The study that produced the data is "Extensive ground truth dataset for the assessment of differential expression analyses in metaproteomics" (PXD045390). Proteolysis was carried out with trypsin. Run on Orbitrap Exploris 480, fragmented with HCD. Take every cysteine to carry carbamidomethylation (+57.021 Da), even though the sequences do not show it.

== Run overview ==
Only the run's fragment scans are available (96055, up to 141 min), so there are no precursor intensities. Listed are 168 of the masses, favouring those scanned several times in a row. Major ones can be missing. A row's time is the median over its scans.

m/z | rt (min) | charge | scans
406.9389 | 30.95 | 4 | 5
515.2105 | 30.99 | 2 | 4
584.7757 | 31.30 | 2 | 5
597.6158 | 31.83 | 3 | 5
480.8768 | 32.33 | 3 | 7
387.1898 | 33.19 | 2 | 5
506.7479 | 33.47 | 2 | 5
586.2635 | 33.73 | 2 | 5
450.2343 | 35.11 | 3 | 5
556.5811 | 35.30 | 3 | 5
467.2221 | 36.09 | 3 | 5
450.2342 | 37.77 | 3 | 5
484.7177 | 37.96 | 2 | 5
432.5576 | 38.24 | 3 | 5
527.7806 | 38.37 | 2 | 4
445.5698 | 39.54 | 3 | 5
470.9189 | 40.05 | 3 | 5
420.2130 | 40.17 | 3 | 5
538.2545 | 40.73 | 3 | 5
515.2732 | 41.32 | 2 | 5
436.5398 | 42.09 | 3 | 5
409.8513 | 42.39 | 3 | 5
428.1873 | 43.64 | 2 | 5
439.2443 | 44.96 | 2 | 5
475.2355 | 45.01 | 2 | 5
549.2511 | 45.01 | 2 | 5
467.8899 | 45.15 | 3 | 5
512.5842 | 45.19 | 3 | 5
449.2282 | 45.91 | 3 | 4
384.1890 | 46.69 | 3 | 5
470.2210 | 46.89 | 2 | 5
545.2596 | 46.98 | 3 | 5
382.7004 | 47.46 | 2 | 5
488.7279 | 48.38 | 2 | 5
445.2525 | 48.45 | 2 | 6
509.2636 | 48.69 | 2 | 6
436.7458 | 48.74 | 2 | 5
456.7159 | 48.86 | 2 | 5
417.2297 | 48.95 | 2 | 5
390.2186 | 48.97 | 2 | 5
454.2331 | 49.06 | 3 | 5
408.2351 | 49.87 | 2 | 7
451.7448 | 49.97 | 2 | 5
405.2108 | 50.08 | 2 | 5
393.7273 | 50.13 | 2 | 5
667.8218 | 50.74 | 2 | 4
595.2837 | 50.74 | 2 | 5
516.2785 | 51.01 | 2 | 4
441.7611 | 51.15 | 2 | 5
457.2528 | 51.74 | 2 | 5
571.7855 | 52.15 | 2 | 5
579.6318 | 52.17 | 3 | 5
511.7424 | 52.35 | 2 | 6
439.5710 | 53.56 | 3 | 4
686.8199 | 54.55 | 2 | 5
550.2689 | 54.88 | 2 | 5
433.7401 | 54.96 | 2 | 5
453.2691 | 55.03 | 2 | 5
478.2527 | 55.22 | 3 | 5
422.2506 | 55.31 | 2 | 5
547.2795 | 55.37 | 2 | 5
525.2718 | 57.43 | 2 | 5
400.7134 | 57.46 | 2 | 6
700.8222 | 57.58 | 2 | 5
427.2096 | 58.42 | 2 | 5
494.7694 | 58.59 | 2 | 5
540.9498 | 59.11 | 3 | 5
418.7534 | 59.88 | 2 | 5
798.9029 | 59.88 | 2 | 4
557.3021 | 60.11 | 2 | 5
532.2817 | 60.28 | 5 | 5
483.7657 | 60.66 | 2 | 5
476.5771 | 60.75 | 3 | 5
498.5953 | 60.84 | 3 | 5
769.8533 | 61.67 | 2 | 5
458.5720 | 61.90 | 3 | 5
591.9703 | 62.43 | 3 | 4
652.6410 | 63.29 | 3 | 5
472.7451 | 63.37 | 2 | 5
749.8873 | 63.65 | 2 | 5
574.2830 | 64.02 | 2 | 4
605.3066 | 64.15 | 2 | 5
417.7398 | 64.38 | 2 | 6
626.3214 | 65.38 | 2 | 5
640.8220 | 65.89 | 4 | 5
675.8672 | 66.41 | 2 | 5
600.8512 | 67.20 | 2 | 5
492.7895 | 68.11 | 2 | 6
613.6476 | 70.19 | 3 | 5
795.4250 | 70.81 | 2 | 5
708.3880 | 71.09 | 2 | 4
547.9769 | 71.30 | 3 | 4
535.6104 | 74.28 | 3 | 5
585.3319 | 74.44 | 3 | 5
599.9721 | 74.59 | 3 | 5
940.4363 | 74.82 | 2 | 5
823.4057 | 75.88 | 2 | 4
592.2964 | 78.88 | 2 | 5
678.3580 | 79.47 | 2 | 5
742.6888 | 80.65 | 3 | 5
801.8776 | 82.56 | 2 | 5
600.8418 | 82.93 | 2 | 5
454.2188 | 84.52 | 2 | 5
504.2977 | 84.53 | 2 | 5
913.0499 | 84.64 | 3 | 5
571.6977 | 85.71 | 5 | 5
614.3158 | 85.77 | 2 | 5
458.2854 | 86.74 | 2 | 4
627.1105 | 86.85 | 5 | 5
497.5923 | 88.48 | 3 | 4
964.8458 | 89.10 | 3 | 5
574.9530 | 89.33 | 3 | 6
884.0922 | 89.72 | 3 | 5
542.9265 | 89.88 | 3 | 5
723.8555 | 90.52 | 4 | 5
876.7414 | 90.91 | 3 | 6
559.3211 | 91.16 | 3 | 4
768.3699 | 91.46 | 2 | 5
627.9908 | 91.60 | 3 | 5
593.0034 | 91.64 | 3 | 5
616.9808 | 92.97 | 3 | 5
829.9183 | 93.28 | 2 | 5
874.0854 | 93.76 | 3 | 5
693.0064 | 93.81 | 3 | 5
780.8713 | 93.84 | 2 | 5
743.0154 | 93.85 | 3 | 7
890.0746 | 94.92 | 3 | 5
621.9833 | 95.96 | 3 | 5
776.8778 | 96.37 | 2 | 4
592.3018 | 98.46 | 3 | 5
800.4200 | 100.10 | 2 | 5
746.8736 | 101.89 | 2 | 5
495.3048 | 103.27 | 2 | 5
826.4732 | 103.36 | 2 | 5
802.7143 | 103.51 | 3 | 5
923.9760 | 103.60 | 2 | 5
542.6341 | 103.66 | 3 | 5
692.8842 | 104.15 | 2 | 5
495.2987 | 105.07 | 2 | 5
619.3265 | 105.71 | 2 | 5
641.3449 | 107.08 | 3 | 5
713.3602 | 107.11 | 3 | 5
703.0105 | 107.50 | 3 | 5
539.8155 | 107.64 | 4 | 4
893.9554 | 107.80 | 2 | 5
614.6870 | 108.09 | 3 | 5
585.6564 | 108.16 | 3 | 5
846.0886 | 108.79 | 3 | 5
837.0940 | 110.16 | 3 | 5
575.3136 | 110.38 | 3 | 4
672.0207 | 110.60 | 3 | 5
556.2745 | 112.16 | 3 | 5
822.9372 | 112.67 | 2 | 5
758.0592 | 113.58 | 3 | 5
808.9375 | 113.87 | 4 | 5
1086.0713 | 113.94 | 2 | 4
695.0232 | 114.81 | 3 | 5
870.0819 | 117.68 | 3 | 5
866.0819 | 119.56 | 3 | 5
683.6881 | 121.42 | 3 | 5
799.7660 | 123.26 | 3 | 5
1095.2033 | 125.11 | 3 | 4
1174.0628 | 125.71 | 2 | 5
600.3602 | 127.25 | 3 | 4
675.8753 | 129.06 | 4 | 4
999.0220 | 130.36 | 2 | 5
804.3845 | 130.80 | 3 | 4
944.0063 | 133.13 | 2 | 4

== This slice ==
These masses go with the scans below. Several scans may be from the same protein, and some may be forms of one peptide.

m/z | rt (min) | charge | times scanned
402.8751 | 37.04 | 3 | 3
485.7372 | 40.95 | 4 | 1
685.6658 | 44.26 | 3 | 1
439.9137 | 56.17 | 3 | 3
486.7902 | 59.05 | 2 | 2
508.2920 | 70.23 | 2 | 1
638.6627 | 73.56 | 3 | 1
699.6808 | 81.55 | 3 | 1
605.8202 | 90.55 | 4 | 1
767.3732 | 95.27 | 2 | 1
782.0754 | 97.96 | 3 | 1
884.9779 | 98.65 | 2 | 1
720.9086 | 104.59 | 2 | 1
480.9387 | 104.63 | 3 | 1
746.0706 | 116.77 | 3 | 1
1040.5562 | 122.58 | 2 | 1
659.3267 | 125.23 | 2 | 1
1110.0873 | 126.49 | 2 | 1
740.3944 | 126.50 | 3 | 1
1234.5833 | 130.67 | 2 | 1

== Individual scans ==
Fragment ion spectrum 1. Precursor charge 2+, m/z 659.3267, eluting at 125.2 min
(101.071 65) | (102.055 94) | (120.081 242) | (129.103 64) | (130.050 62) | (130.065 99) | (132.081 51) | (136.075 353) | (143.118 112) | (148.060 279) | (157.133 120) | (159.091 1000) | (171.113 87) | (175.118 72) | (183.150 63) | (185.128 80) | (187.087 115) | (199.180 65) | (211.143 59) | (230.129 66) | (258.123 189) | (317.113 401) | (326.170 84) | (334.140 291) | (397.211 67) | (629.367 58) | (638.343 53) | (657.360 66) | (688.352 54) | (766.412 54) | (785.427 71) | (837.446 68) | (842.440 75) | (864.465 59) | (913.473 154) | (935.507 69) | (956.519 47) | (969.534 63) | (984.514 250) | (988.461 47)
Plausible peptides:
1. FPLDALQGAAWE, probability 0.99
From: Metallo-beta-lactamase domain-containing protein (RL1134, Q1MK75, Rhizobium johnstonii)
Peaks accounted for:
101.071  imm(Q)
102.055  imm(E)
120.081  imm(F)
130.050  y1-H2O
148.060  y1
157.133  internal-AL-CO
159.091  imm(W)
183.150  internal-PL-CO
185.128  internal-AL
211.143  internal-PL
230.129  internal-AW-CO
258.123  internal-AW
326.170  internal-PLD
334.140  y2
397.211  internal-PLDA
629.367  a6
657.360  b6
842.440  b8
913.473  b9
956.519  a10
984.514  b10

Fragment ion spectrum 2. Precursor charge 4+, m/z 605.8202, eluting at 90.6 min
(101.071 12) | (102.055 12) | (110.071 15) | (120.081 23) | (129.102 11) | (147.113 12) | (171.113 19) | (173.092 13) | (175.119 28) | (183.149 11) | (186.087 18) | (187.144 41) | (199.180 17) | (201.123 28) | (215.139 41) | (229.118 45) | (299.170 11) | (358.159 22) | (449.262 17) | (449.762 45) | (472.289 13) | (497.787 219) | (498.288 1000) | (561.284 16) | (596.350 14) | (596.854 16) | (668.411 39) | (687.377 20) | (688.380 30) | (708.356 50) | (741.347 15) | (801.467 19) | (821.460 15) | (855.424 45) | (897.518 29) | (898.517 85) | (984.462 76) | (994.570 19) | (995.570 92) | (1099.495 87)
Plausible peptides:
1. IGQLTQVHTFITDHCPVPSIR selected as M+1, probability 0.75
From: DeoR family transcriptional regulator (pRL90073, Q1M8P3, Rhizobium johnstonii), if the peptide is right
Peaks accounted for:
101.071  imm(Q)
110.071  imm(H)
120.081  imm(F)
171.113  b2
175.119  y1
299.170  b3
472.289  y4
668.411  y6

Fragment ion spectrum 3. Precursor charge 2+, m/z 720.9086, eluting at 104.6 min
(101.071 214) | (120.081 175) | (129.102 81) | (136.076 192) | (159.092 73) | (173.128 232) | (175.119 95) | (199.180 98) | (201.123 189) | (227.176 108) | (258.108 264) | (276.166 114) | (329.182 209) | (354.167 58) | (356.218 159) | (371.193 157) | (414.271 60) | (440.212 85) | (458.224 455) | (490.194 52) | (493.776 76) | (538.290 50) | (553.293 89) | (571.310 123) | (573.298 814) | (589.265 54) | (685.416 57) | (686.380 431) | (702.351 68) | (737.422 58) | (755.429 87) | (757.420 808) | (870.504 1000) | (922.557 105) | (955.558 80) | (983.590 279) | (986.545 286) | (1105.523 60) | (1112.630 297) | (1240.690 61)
Plausible peptides:
1. SIQEILALPAETR, probability 0.99
From: Metallo-beta-lactamase domain-containing protein (RL1134, Q1MK75, Rhizobium johnstonii)
Peaks accounted for:
101.071  imm(Q)
173.128  a2
175.119  y1
199.180  internal-IL-CO
201.123  b2
227.176  internal-IL
258.108  internal-QE
276.166  y2
329.182  b3
356.218  internal-EIL
371.193  internal-IQE
440.212  b4-H2O
458.224  b4
553.293  b5-H2O
571.310  b5
573.298  y5
686.380  y6
737.422  b7-H2O
755.429  b7
757.420  y7
870.504  y8
983.590  y9
1112.630  y10
1240.690  y11

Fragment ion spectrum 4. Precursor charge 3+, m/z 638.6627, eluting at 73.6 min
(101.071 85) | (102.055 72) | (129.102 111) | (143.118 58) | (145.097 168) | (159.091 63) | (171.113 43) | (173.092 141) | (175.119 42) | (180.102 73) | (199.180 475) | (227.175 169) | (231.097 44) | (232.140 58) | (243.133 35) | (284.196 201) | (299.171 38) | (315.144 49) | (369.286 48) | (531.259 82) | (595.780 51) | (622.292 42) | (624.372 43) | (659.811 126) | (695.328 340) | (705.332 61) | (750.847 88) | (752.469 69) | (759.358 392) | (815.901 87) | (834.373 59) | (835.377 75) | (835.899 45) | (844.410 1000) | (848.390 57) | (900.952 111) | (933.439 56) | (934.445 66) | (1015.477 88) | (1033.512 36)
Plausible peptides:
1. LLGLQAQEGRPEGFGEGR, probability 0.99
From: Transmembrane protein (RL4411, Q1MAY8, Rhizobium johnstonii)
Peaks accounted for:
101.071  imm(Q)
102.055  imm(E)
143.118  internal-LG-CO
171.113  internal-LG
175.119  y1
199.180  a2
227.175  b2
232.140  y2
284.196  b3
299.171  internal-GLQ
531.259  y10^2+
595.780  y11^2+
622.292  y6
659.811  y12^2+
695.328  y13^2+
750.847  y14-NH3^2+
759.358  y14^2+
815.901  y15^2+
835.899  y16-NH3^2+
844.410  y16^2+
848.390  y8
900.952  y17^2+

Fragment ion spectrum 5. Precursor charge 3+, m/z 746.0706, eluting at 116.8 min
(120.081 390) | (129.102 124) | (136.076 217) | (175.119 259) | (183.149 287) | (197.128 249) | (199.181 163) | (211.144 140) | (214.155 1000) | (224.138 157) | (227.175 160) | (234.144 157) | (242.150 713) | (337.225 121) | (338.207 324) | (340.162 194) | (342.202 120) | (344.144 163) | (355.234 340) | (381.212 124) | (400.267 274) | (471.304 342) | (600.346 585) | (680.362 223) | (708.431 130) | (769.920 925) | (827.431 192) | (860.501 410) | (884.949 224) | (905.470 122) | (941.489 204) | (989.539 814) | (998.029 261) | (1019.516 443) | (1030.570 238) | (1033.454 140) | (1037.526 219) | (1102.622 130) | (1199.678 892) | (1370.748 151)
Plausible peptides:
1. QILLDDPAGNPIELFEAPKR, probability 0.99
From: VOC domain-containing protein (RL3182, Q1MEF7, Rhizobium johnstonii)
Peaks accounted for:
120.081  imm(F)
175.119  y1
183.149  internal-PI-CO
199.181  internal-IL-CO
211.144  internal-PI
214.155  a2
224.138  b2-H2O
227.175  internal-IL
242.150  b2
337.225  b3-H2O
338.207  b3-NH3
340.162  internal-PAGN
342.202  internal-LLD
344.144  internal-LDD
355.234  b3
400.267  y3
471.304  y4
600.346  y5
680.362  b6-H2O
769.920  y14^2+
827.431  y15^2+
860.501  y7
884.949  y16^2+
905.470  b9-H2O
941.489  y17^2+
989.539  y8
998.029  y18^2+
1019.516  b10-H2O
1037.526  b10
1102.622  y9
1199.678  y10
1370.748  y12

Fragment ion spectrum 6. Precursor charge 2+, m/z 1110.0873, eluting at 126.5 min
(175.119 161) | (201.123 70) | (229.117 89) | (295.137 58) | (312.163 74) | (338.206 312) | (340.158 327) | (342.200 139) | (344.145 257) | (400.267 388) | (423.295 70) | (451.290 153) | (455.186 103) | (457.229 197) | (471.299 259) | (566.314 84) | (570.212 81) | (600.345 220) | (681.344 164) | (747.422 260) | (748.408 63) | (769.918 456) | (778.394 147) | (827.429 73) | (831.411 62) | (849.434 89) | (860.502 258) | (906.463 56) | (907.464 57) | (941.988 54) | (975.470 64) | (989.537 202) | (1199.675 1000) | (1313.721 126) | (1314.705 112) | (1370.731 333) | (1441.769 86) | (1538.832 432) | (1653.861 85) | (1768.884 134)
Against scan 5, the neutral mass is about 17.03 Da lighter. The peaks in common include scan 5's y4, y5, y7, y8, y10, y12, y14^2+ and y15^2+. Shifted by that mass: that scan's b3 to 338.206.
Plausible peptides:
1. [Gln->pyro-Glu]-QILLDDPAGNPIELFEAPKR, probability 0.99
From: VOC domain-containing protein (RL3182, Q1MEF7, Rhizobium johnstonii)
Peaks accounted for:
175.119  y1
201.123  internal-LD-CO
229.117  internal-LD
338.206  b3
340.158  internal-PAGN
342.200  internal-LLD
344.145  internal-LDD
400.267  y3
423.295  a4
451.290  b4
457.229  internal-LLDD
471.299  y4
566.314  b5
600.345  y5
681.344  b6
747.422  y6
769.918  y14^2+
778.394  b7
827.429  y15^2+
831.411  b8-H2O
849.434  b8
860.502  y7
906.463  b9
907.464  b9 isotope
989.537  y8
1199.675  y10
1313.721  y11
1370.731  y12
1441.769  y13
1538.832  y14
1653.861  y15
1768.884  y16

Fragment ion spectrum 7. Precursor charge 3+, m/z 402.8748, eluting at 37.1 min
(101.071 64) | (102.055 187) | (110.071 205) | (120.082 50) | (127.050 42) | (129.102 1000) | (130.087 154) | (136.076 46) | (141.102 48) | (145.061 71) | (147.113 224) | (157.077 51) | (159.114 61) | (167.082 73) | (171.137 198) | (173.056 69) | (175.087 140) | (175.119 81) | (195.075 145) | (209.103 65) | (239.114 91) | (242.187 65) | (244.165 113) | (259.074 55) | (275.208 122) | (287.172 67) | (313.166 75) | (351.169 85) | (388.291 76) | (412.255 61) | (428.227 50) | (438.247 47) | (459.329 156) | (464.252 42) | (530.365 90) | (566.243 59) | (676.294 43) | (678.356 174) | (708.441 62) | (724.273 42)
Plausible peptides: no reliable match

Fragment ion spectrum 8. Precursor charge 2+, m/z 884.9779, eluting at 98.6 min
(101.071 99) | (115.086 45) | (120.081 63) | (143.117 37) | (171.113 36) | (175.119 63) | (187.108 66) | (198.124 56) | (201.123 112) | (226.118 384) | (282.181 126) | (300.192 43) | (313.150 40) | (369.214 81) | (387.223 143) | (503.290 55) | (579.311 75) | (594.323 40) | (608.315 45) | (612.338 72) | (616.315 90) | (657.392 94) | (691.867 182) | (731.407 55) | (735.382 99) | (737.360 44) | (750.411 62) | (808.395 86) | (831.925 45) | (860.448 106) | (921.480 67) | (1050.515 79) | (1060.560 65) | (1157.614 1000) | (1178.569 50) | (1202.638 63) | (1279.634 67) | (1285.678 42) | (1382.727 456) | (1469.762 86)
Plausible peptides:
1. LSVSPQPSIEDIQSLR, probability 0.99
From: Metallo-beta-lactamase domain-containing protein (RL1134, Q1MK75, Rhizobium johnstonii)
Peaks accounted for:
101.071  imm(Q)
175.119  y1
187.108  internal-SV
198.124  internal-PQ-CO
201.123  b2
226.118  internal-PQ
282.181  b3-H2O
300.192  b3
313.150  internal-SPQ
369.214  b4-H2O
387.223  b4
503.290  y4
579.311  y10^2+
594.323  b6-H2O
612.338  b6
691.867  y12^2+
731.407  y6
735.382  y13^2+
860.448  y7
1060.560  y9
1157.614  y10
1285.678  y11
1382.727  y12
1469.762  y13
Apparently also in the isolation window: LTFETQELAEAYAQR, charge 2, m/z 885.44; its peaks: y5 608.315, y6 737.360, y7 808.395, y8 921.480, y9 1050.515, y11 1279.634

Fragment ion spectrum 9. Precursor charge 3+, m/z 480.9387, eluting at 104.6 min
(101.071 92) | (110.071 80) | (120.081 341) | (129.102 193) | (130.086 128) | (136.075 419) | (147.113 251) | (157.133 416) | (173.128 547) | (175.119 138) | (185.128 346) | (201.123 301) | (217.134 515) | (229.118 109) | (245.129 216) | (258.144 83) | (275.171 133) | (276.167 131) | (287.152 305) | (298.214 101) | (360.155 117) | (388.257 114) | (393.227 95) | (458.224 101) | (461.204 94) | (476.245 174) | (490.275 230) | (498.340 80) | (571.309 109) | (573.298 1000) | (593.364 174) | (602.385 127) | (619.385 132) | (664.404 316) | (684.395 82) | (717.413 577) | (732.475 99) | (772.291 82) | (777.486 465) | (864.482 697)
The same neutral mass as scan 3, in a different charge state and at about the same time. Shared peaks include scan 3's b2, b4, b5, y1, y2 and y5.
Plausible peptides:
1. SIQEILALPAETR, probability 0.99
From: Metallo-beta-lactamase domain-containing protein (RL1134, Q1MK75, Rhizobium johnstonii)
Peaks accounted for:
101.071  imm(Q)
173.128  a2
175.119  y1
201.123  b2
276.167  y2
287.152  y5^2+
298.214  internal-ILA
458.224  b4
476.245  y4
571.309  b5
573.298  y5
684.395  b6

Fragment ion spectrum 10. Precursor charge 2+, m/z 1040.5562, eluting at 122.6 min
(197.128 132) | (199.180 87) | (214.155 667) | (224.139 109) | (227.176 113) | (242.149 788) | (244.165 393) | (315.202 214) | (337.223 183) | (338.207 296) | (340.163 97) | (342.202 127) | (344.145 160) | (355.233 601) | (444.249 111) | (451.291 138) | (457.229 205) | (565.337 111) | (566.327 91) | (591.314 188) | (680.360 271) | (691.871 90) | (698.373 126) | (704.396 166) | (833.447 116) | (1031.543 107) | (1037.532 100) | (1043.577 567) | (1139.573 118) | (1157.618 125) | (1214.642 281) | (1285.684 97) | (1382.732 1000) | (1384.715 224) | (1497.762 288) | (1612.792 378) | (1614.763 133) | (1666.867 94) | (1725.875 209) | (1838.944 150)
Compared with scan 5, this peptide measures about 156.09 Da lighter. Shared peaks include that scan's b2, b3 and b10. Shifted by that mass: scan 5's y5 to 444.249 (y4 here), y7 to 704.396 (y6 here), y8 to 833.447 (y7 here), y10 to 1043.577 (y9 here), y12 to 1214.642 (y11 here).
Plausible peptides:
1. QILLDDPAGNPIELFEAPK, probability 0.99
From: VOC domain-containing protein (RL3182, Q1MEF7, Rhizobium johnstonii)
Peaks accounted for:
199.180  internal-IL-CO
214.155  a2
224.139  b2-H2O
227.176  internal-IL
242.149  b2
244.165  y2
315.202  y3
337.223  b3-H2O
338.207  b3-NH3
340.163  internal-PAGN
342.202  internal-LLD
344.145  internal-LDD
355.233  b3
444.249  y4
451.291  b4-NH3
457.229  internal-LLDD
565.337  b5-H2O
566.327  b5-NH3
591.314  y5
680.360  b6-H2O
691.871  y13^2+
698.373  b6
704.396  y6
833.447  y7
1031.543  precursor-H2O^2+
1037.532  b10
1043.577  y9
1157.618  y10
1214.642  y11
1285.684  y12
1382.732  y13
1497.762  y14
1612.792  y15
1725.875  y16
1838.944  y17

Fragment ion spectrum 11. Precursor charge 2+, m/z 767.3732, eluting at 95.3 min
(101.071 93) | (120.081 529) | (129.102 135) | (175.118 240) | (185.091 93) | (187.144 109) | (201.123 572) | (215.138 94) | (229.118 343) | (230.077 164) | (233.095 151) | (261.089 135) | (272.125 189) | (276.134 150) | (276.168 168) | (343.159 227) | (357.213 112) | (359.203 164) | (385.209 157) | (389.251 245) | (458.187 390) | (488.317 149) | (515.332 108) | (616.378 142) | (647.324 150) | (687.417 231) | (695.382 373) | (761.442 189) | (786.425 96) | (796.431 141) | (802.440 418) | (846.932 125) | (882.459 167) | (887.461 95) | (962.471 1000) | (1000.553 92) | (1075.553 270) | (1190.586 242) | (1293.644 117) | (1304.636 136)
Plausible peptides:
1. DLNDLCDAQVLTR selected as M+1, probability 0.99
From: DeoR family transcriptional regulator (pRL90073, Q1M8P3, Rhizobium johnstonii)
Peaks accounted for:
101.071  imm(Q)
175.118  y1
187.144  internal-LT-CO
201.123  a2
215.138  internal-LT
229.118  b2
230.077  internal-ND
276.168  y2
343.159  b3
389.251  y3
458.187  b4
488.317  y4
616.378  y5
687.417  y6
802.440  y7
962.471  y8
1075.553  y9
1190.586  y10
1304.636  y11

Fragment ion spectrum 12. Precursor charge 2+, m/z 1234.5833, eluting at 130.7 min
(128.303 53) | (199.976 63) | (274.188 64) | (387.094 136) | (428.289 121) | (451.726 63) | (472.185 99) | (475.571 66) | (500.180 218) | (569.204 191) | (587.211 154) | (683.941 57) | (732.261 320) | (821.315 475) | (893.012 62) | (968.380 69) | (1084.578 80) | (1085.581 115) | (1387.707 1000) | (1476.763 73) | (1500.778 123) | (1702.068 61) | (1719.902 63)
Plausible peptides:
1. [Gln->pyro-Glu]-QCDLSYAFIPVTADTITEADVR, probability 0.90
From: Metallo-beta-lactamase domain-containing protein (RL1134, Q1MK75, Rhizobium johnstonii)
Peaks accounted for:
274.188  y2
387.094  b3
472.185  a4
500.180  b4
569.204  b5-H2O
587.211  b5
732.261  b6-H2O
821.315  b7
968.380  b8
1387.707  y13
1500.778  y14

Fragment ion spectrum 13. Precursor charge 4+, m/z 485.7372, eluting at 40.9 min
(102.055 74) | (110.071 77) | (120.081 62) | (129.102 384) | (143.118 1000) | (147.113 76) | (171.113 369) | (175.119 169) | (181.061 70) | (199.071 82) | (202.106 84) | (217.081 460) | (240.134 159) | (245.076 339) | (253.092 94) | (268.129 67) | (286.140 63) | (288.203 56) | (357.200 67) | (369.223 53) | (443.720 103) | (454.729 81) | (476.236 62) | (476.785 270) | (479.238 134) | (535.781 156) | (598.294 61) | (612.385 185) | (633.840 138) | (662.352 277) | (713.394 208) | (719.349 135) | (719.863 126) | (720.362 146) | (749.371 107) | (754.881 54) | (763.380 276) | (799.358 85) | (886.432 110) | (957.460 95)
Plausible peptides:
1. AVDESDGPVLAHCQTGKR, probability 0.99
From: Metallo-beta-lactamase domain-containing protein (RL1134, Q1MK75, Rhizobium johnstonii)
Peaks accounted for:
102.055  imm(E)
110.071  imm(H)
143.118  a2
171.113  b2
175.119  y1
199.071  internal-ES-H2O
217.081  internal-ES
245.076  internal-DE
268.129  b3-H2O
286.140  b3
443.720  y7^2+
479.238  y8^2+
535.781  y9^2+
633.840  y11^2+
662.352  y12^2+
719.863  y13^2+
720.362  y13^2+ isotope
749.371  y6
763.380  y14^2+
886.432  y7
957.460  y8

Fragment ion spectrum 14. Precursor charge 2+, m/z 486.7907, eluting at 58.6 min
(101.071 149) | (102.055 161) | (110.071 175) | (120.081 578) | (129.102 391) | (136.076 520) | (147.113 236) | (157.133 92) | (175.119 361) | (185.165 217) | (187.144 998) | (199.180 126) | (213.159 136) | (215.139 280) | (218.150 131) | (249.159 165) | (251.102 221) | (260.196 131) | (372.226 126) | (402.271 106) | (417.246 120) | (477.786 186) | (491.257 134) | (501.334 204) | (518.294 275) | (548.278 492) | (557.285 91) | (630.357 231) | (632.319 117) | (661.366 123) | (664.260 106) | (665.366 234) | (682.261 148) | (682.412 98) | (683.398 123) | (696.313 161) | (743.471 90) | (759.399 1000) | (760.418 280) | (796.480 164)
Plausible peptides:
1. QTEIVAIAK, probability 0.90
From: DeoR family transcriptional regulator (pRL90073, Q1M8P3, Rhizobium johnstonii)
Peaks accounted for:
101.071  a1
102.055  imm(E)
129.102  y1-H2O
147.113  y1
218.150  y2
402.271  y4
477.786  precursor-H2O^2+
743.471  y7

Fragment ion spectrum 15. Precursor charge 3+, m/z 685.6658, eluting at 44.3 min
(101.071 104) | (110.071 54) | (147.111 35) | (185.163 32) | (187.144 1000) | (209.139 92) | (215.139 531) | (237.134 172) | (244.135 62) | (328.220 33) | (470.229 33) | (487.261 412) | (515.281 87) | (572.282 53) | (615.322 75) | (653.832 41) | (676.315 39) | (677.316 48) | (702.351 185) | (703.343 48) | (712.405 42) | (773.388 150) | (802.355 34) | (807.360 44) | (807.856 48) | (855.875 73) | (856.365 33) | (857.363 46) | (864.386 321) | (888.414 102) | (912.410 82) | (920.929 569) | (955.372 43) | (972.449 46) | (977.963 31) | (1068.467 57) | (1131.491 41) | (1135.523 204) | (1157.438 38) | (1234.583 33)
Plausible peptides:
1. TLINNRPDNEDASQPNTR, probability 0.99
From: Metallo-beta-lactamase domain-containing protein (RL1134, Q1MK75, Rhizobium johnstonii)
Peaks accounted for:
101.071  imm(Q)
187.144  a2
215.139  b2
244.135  y4^2+
328.220  b3
470.229  y4-NH3
487.261  y4
615.322  y5
677.316  b12^2+
702.351  y6
712.405  b6
773.388  y7
807.360  y14^2+
807.856  y14^2+ isotope
855.875  y15-NH3^2+
864.386  y15^2+
888.414  y8
912.410  y16-NH3^2+
920.929  y16^2+
1131.491  y10

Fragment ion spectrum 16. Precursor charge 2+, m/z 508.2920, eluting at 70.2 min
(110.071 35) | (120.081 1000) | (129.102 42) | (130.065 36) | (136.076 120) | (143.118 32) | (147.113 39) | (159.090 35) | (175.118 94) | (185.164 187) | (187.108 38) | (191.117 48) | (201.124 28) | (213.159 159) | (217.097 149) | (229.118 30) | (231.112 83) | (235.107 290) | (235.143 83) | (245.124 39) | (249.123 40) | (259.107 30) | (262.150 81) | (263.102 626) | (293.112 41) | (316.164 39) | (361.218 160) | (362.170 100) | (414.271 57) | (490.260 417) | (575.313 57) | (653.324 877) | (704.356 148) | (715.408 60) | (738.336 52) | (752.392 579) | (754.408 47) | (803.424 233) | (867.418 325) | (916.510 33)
Plausible peptides:
1. VLVEELASR, probability 0.99
From: DeoR family transcriptional regulator (pRL90073, Q1M8P3, Rhizobium johnstonii)
Peaks accounted for:
175.118  y1
185.164  a2
213.159  b2
245.124  y2-NH3
262.150  y2
316.164  y3-NH3
575.313  y5
704.356  y6
803.424  y7
916.510  y8
Apparently also in the isolation window: FDVYEVSR, charge 2, m/z 507.75; its peaks: b2 263.102, y3 361.218, b3 362.170, y4 490.260, y5 653.324, y6 752.392, y7 867.418

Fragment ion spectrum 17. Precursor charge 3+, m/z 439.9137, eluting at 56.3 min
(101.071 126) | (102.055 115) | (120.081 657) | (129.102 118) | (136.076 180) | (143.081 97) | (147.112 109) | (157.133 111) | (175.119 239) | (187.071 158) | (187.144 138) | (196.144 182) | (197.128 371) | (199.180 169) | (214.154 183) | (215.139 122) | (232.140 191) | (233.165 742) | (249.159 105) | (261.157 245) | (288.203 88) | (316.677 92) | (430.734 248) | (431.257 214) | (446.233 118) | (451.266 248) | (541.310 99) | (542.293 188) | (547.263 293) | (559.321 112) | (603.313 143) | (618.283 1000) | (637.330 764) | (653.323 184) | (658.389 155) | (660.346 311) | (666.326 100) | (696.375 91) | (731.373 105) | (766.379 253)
Plausible peptides:
1. FRNEIVQGIGGK, probability 0.99
From: VOC domain-containing protein (RL3182, Q1MEF7, Rhizobium johnstonii)
Peaks accounted for:
101.071  imm(Q)
102.055  imm(E)
120.081  imm(F)
129.102  y1-H2O
147.112  y1
261.157  y3
431.257  y5
542.293  y6-NH3
547.263  b4
559.321  y6
658.389  y7
660.346  b5

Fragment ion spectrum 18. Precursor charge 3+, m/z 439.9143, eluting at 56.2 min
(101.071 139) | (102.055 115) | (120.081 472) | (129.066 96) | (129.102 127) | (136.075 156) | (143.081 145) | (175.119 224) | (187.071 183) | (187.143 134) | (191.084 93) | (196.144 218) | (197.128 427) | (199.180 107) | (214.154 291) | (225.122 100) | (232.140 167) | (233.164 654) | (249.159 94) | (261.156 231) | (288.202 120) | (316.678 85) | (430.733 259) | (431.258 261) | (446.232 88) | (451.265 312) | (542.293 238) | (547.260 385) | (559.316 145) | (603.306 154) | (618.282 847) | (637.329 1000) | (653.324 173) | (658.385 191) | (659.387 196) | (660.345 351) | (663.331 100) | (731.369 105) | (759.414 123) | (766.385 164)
Same precursor as scan 17 and at about the same time. The peaks in common include scan 17's b4, b5, y3, y5, y6 and y7.
Plausible peptides:
1. FRNEIVQGIGGK, probability 0.90
From: VOC domain-containing protein (RL3182, Q1MEF7, Rhizobium johnstonii)
Peaks accounted for:
101.071  imm(Q)
102.055  imm(E)
120.081  imm(F)
129.102  y1-H2O
261.156  y3
431.258  y5
542.293  y6-NH3
547.260  b4
559.316  y6
658.385  y7
660.345  b5
759.414  b6

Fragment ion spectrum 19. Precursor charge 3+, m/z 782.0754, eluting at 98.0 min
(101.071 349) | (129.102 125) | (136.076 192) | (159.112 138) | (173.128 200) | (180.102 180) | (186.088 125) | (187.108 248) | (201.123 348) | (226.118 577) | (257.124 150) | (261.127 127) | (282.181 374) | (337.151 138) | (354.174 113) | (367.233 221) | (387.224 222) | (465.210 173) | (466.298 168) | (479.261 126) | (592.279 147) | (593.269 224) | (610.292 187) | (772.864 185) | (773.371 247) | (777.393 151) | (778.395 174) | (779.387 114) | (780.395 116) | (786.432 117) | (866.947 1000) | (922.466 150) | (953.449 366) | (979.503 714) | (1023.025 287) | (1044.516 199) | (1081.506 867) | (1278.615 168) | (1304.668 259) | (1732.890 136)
Compared with scan 8, the neutral mass is about 575.26 Da heavier. Shared peaks include that scan's b2 and b4. Moved by the same mass, divided by the ion's charge: that scan's y10 to 1732.890 (y15 here), y10^2+ to 866.947 (y15^2+ here), y12^2+ to 979.503 (y17^2+ here), y13^2+ to 1023.025 (y18^2+ here).
Plausible peptides:
1. LSVSPQPSIEDIQSLRDQGFK, probability 0.90
From: Metallo-beta-lactamase domain-containing protein (RL1134, Q1MK75, Rhizobium johnstonii)
Peaks accounted for:
101.071  imm(Q)
129.102  y1-H2O
173.128  a2
201.123  b2
282.181  b3-H2O
387.224  b4
479.261  y4
779.387  b8-NH3
866.947  y15^2+
922.466  y16-NH3^2+
979.503  y17^2+
1023.025  y18^2+
1732.890  y15

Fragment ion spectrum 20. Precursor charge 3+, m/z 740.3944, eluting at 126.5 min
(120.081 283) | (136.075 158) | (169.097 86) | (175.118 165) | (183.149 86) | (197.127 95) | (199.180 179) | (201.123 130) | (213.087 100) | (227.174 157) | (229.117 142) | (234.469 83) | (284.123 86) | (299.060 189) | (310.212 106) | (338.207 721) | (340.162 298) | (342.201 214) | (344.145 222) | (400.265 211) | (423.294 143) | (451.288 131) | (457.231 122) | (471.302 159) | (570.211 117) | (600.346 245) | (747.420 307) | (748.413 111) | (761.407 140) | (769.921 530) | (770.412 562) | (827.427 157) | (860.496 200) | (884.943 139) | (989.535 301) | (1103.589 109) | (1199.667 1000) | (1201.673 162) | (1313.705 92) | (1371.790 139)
The same neutral mass as scan 6, in a different charge state and at about the same time. Recurring here: that scan's y5, y6, y7, y8, y10, y11, y14^2+ and y15^2+.
Plausible peptides:
1. [Gln->pyro-Glu]-QILLDDPAGNPIELFEAPKR, probability 0.99
From: VOC domain-containing protein (RL3182, Q1MEF7, Rhizobium johnstonii)
Peaks accounted for:
120.081  imm(F)
169.097  internal-PA
175.118  y1
197.127  a2
199.180  internal-IL-CO
201.123  internal-LD-CO
213.087  internal-DP
227.174  internal-IL
229.117  internal-LD
284.123  internal-DPA
310.212  a3
338.207  b3
340.162  internal-PAGN
342.201  internal-LLD
344.145  internal-LDD
400.265  y3
423.294  a4
451.288  b4
471.302  y4
600.346  y5
747.420  y6
761.407  y14-NH3^2+
769.921  y14^2+
827.427  y15^2+
860.496  y7
884.943  y16^2+
989.535  y8
1199.667  y10
1313.705  y11

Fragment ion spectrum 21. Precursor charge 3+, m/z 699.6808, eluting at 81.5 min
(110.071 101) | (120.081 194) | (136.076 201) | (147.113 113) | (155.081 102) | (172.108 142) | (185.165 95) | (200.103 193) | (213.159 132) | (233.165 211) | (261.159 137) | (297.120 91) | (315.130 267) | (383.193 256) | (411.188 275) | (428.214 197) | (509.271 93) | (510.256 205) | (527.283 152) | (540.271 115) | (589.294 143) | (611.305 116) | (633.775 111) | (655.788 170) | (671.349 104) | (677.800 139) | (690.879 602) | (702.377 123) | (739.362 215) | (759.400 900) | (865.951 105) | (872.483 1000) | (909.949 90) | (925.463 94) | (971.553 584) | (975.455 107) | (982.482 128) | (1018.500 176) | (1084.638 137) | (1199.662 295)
Plausible peptides:
1. LFIYHTDAGPGSVQSETFK, probability 0.90
From: Protoporphyrinogen IX oxidase (RL4741, Q1MA16, Rhizobium johnstonii)
Peaks accounted for:
110.071  imm(H)
120.081  imm(F)
136.076  imm(Y)
147.113  y1
233.165  a2
261.159  b2
540.271  y10^2+
611.305  y5
739.362  y6
925.463  y8
982.482  y9
1018.500  b9
Apparently also in the isolation window: QADIVLGLNAGAEK, charge 2, m/z 699.88; its peaks: b2 200.103, b3 315.130, b4 428.214, b5 527.283, y6 589.294, y7 702.377, y8 759.400, y9 872.483, y10 971.553, y11 1084.638, y12 1199.662

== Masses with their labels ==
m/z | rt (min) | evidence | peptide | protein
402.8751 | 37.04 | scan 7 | no label | -
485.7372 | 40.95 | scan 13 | AVDESDGPVLAHCQTGKR | Metallo-beta-lactamase domain-containing protein (Q1MK75)
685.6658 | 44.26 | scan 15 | TLINNRPDNEDASQPNTR | Metallo-beta-lactamase domain-containing protein (Q1MK75)
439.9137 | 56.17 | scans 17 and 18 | FRNEIVQGIGGK | VOC domain-containing protein (Q1MEF7)
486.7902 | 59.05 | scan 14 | QTEIVAIAK | DeoR family transcriptional regulator (Q1M8P3)
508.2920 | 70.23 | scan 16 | VLVEELASR | DeoR family transcriptional regulator (Q1M8P3)
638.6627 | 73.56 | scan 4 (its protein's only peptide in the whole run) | LLGLQAQEGRPEGFGEGR | Transmembrane protein (Q1MAY8) (rests on one peptide)
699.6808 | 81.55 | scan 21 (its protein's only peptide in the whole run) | LFIYHTDAGPGSVQSETFK | Protoporphyrinogen IX oxidase (Q1MA16) (rests on one peptide)
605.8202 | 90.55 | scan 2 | IGQLTQVHTFITDHCPVPSIR selected as M+1 (uncertain) | DeoR family transcriptional regulator (Q1M8P3), if the peptide is right
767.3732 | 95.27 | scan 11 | DLNDLCDAQVLTR selected as M+1 | DeoR family transcriptional regulator (Q1M8P3)
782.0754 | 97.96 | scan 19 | LSVSPQPSIEDIQSLRDQGFK | Metallo-beta-lactamase domain-containing protein (Q1MK75)
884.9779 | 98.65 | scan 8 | LSVSPQPSIEDIQSLR | Metallo-beta-lactamase domain-containing protein (Q1MK75)
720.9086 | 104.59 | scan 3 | SIQEILALPAETR | Metallo-beta-lactamase domain-containing protein (Q1MK75)
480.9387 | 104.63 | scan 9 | SIQEILALPAETR | Metallo-beta-lactamase domain-containing protein (Q1MK75)
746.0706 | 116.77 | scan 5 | QILLDDPAGNPIELFEAPKR | VOC domain-containing protein (Q1MEF7)
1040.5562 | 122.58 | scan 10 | QILLDDPAGNPIELFEAPK | VOC domain-containing protein (Q1MEF7)
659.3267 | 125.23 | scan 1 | FPLDALQGAAWE | Metallo-beta-lactamase domain-containing protein (Q1MK75)
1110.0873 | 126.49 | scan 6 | [Gln->pyro-Glu]-QILLDDPAGNPIELFEAPKR | VOC domain-containing protein (Q1MEF7)
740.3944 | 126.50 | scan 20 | [Gln->pyro-Glu]-QILLDDPAGNPIELFEAPKR | VOC domain-containing protein (Q1MEF7)
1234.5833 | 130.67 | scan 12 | [Gln->pyro-Glu]-QCDLSYAFIPVTADTITEADVR | Metallo-beta-lactamase domain-containing protein (Q1MK75)

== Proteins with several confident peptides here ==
- Scans 1, 3, 8, 9, 12, 13, 15 and 19: 7 peptides of Metallo-beta-lactamase domain-containing protein (RL1134, Q1MK75, Rhizobium johnstonii). These scans cover residues 10-48, 56-77, 82-99, 328-340 and 421-432 of its 432 residues.
- Scans 5, 6, 10, 17, 18 and 20: 3 peptides of VOC domain-containing protein (RL3182, Q1MEF7, Rhizobium johnstonii). These scans cover residues 96-127 of its 127 residues.
- Scans 11, 14 and 16: 3 peptides of DeoR family transcriptional regulator (pRL90073, Q1M8P3, Rhizobium johnstonii). These scans cover residues 7-15, 20-28 and 39-51 of its 257 residues. Scan 2 may belong here too.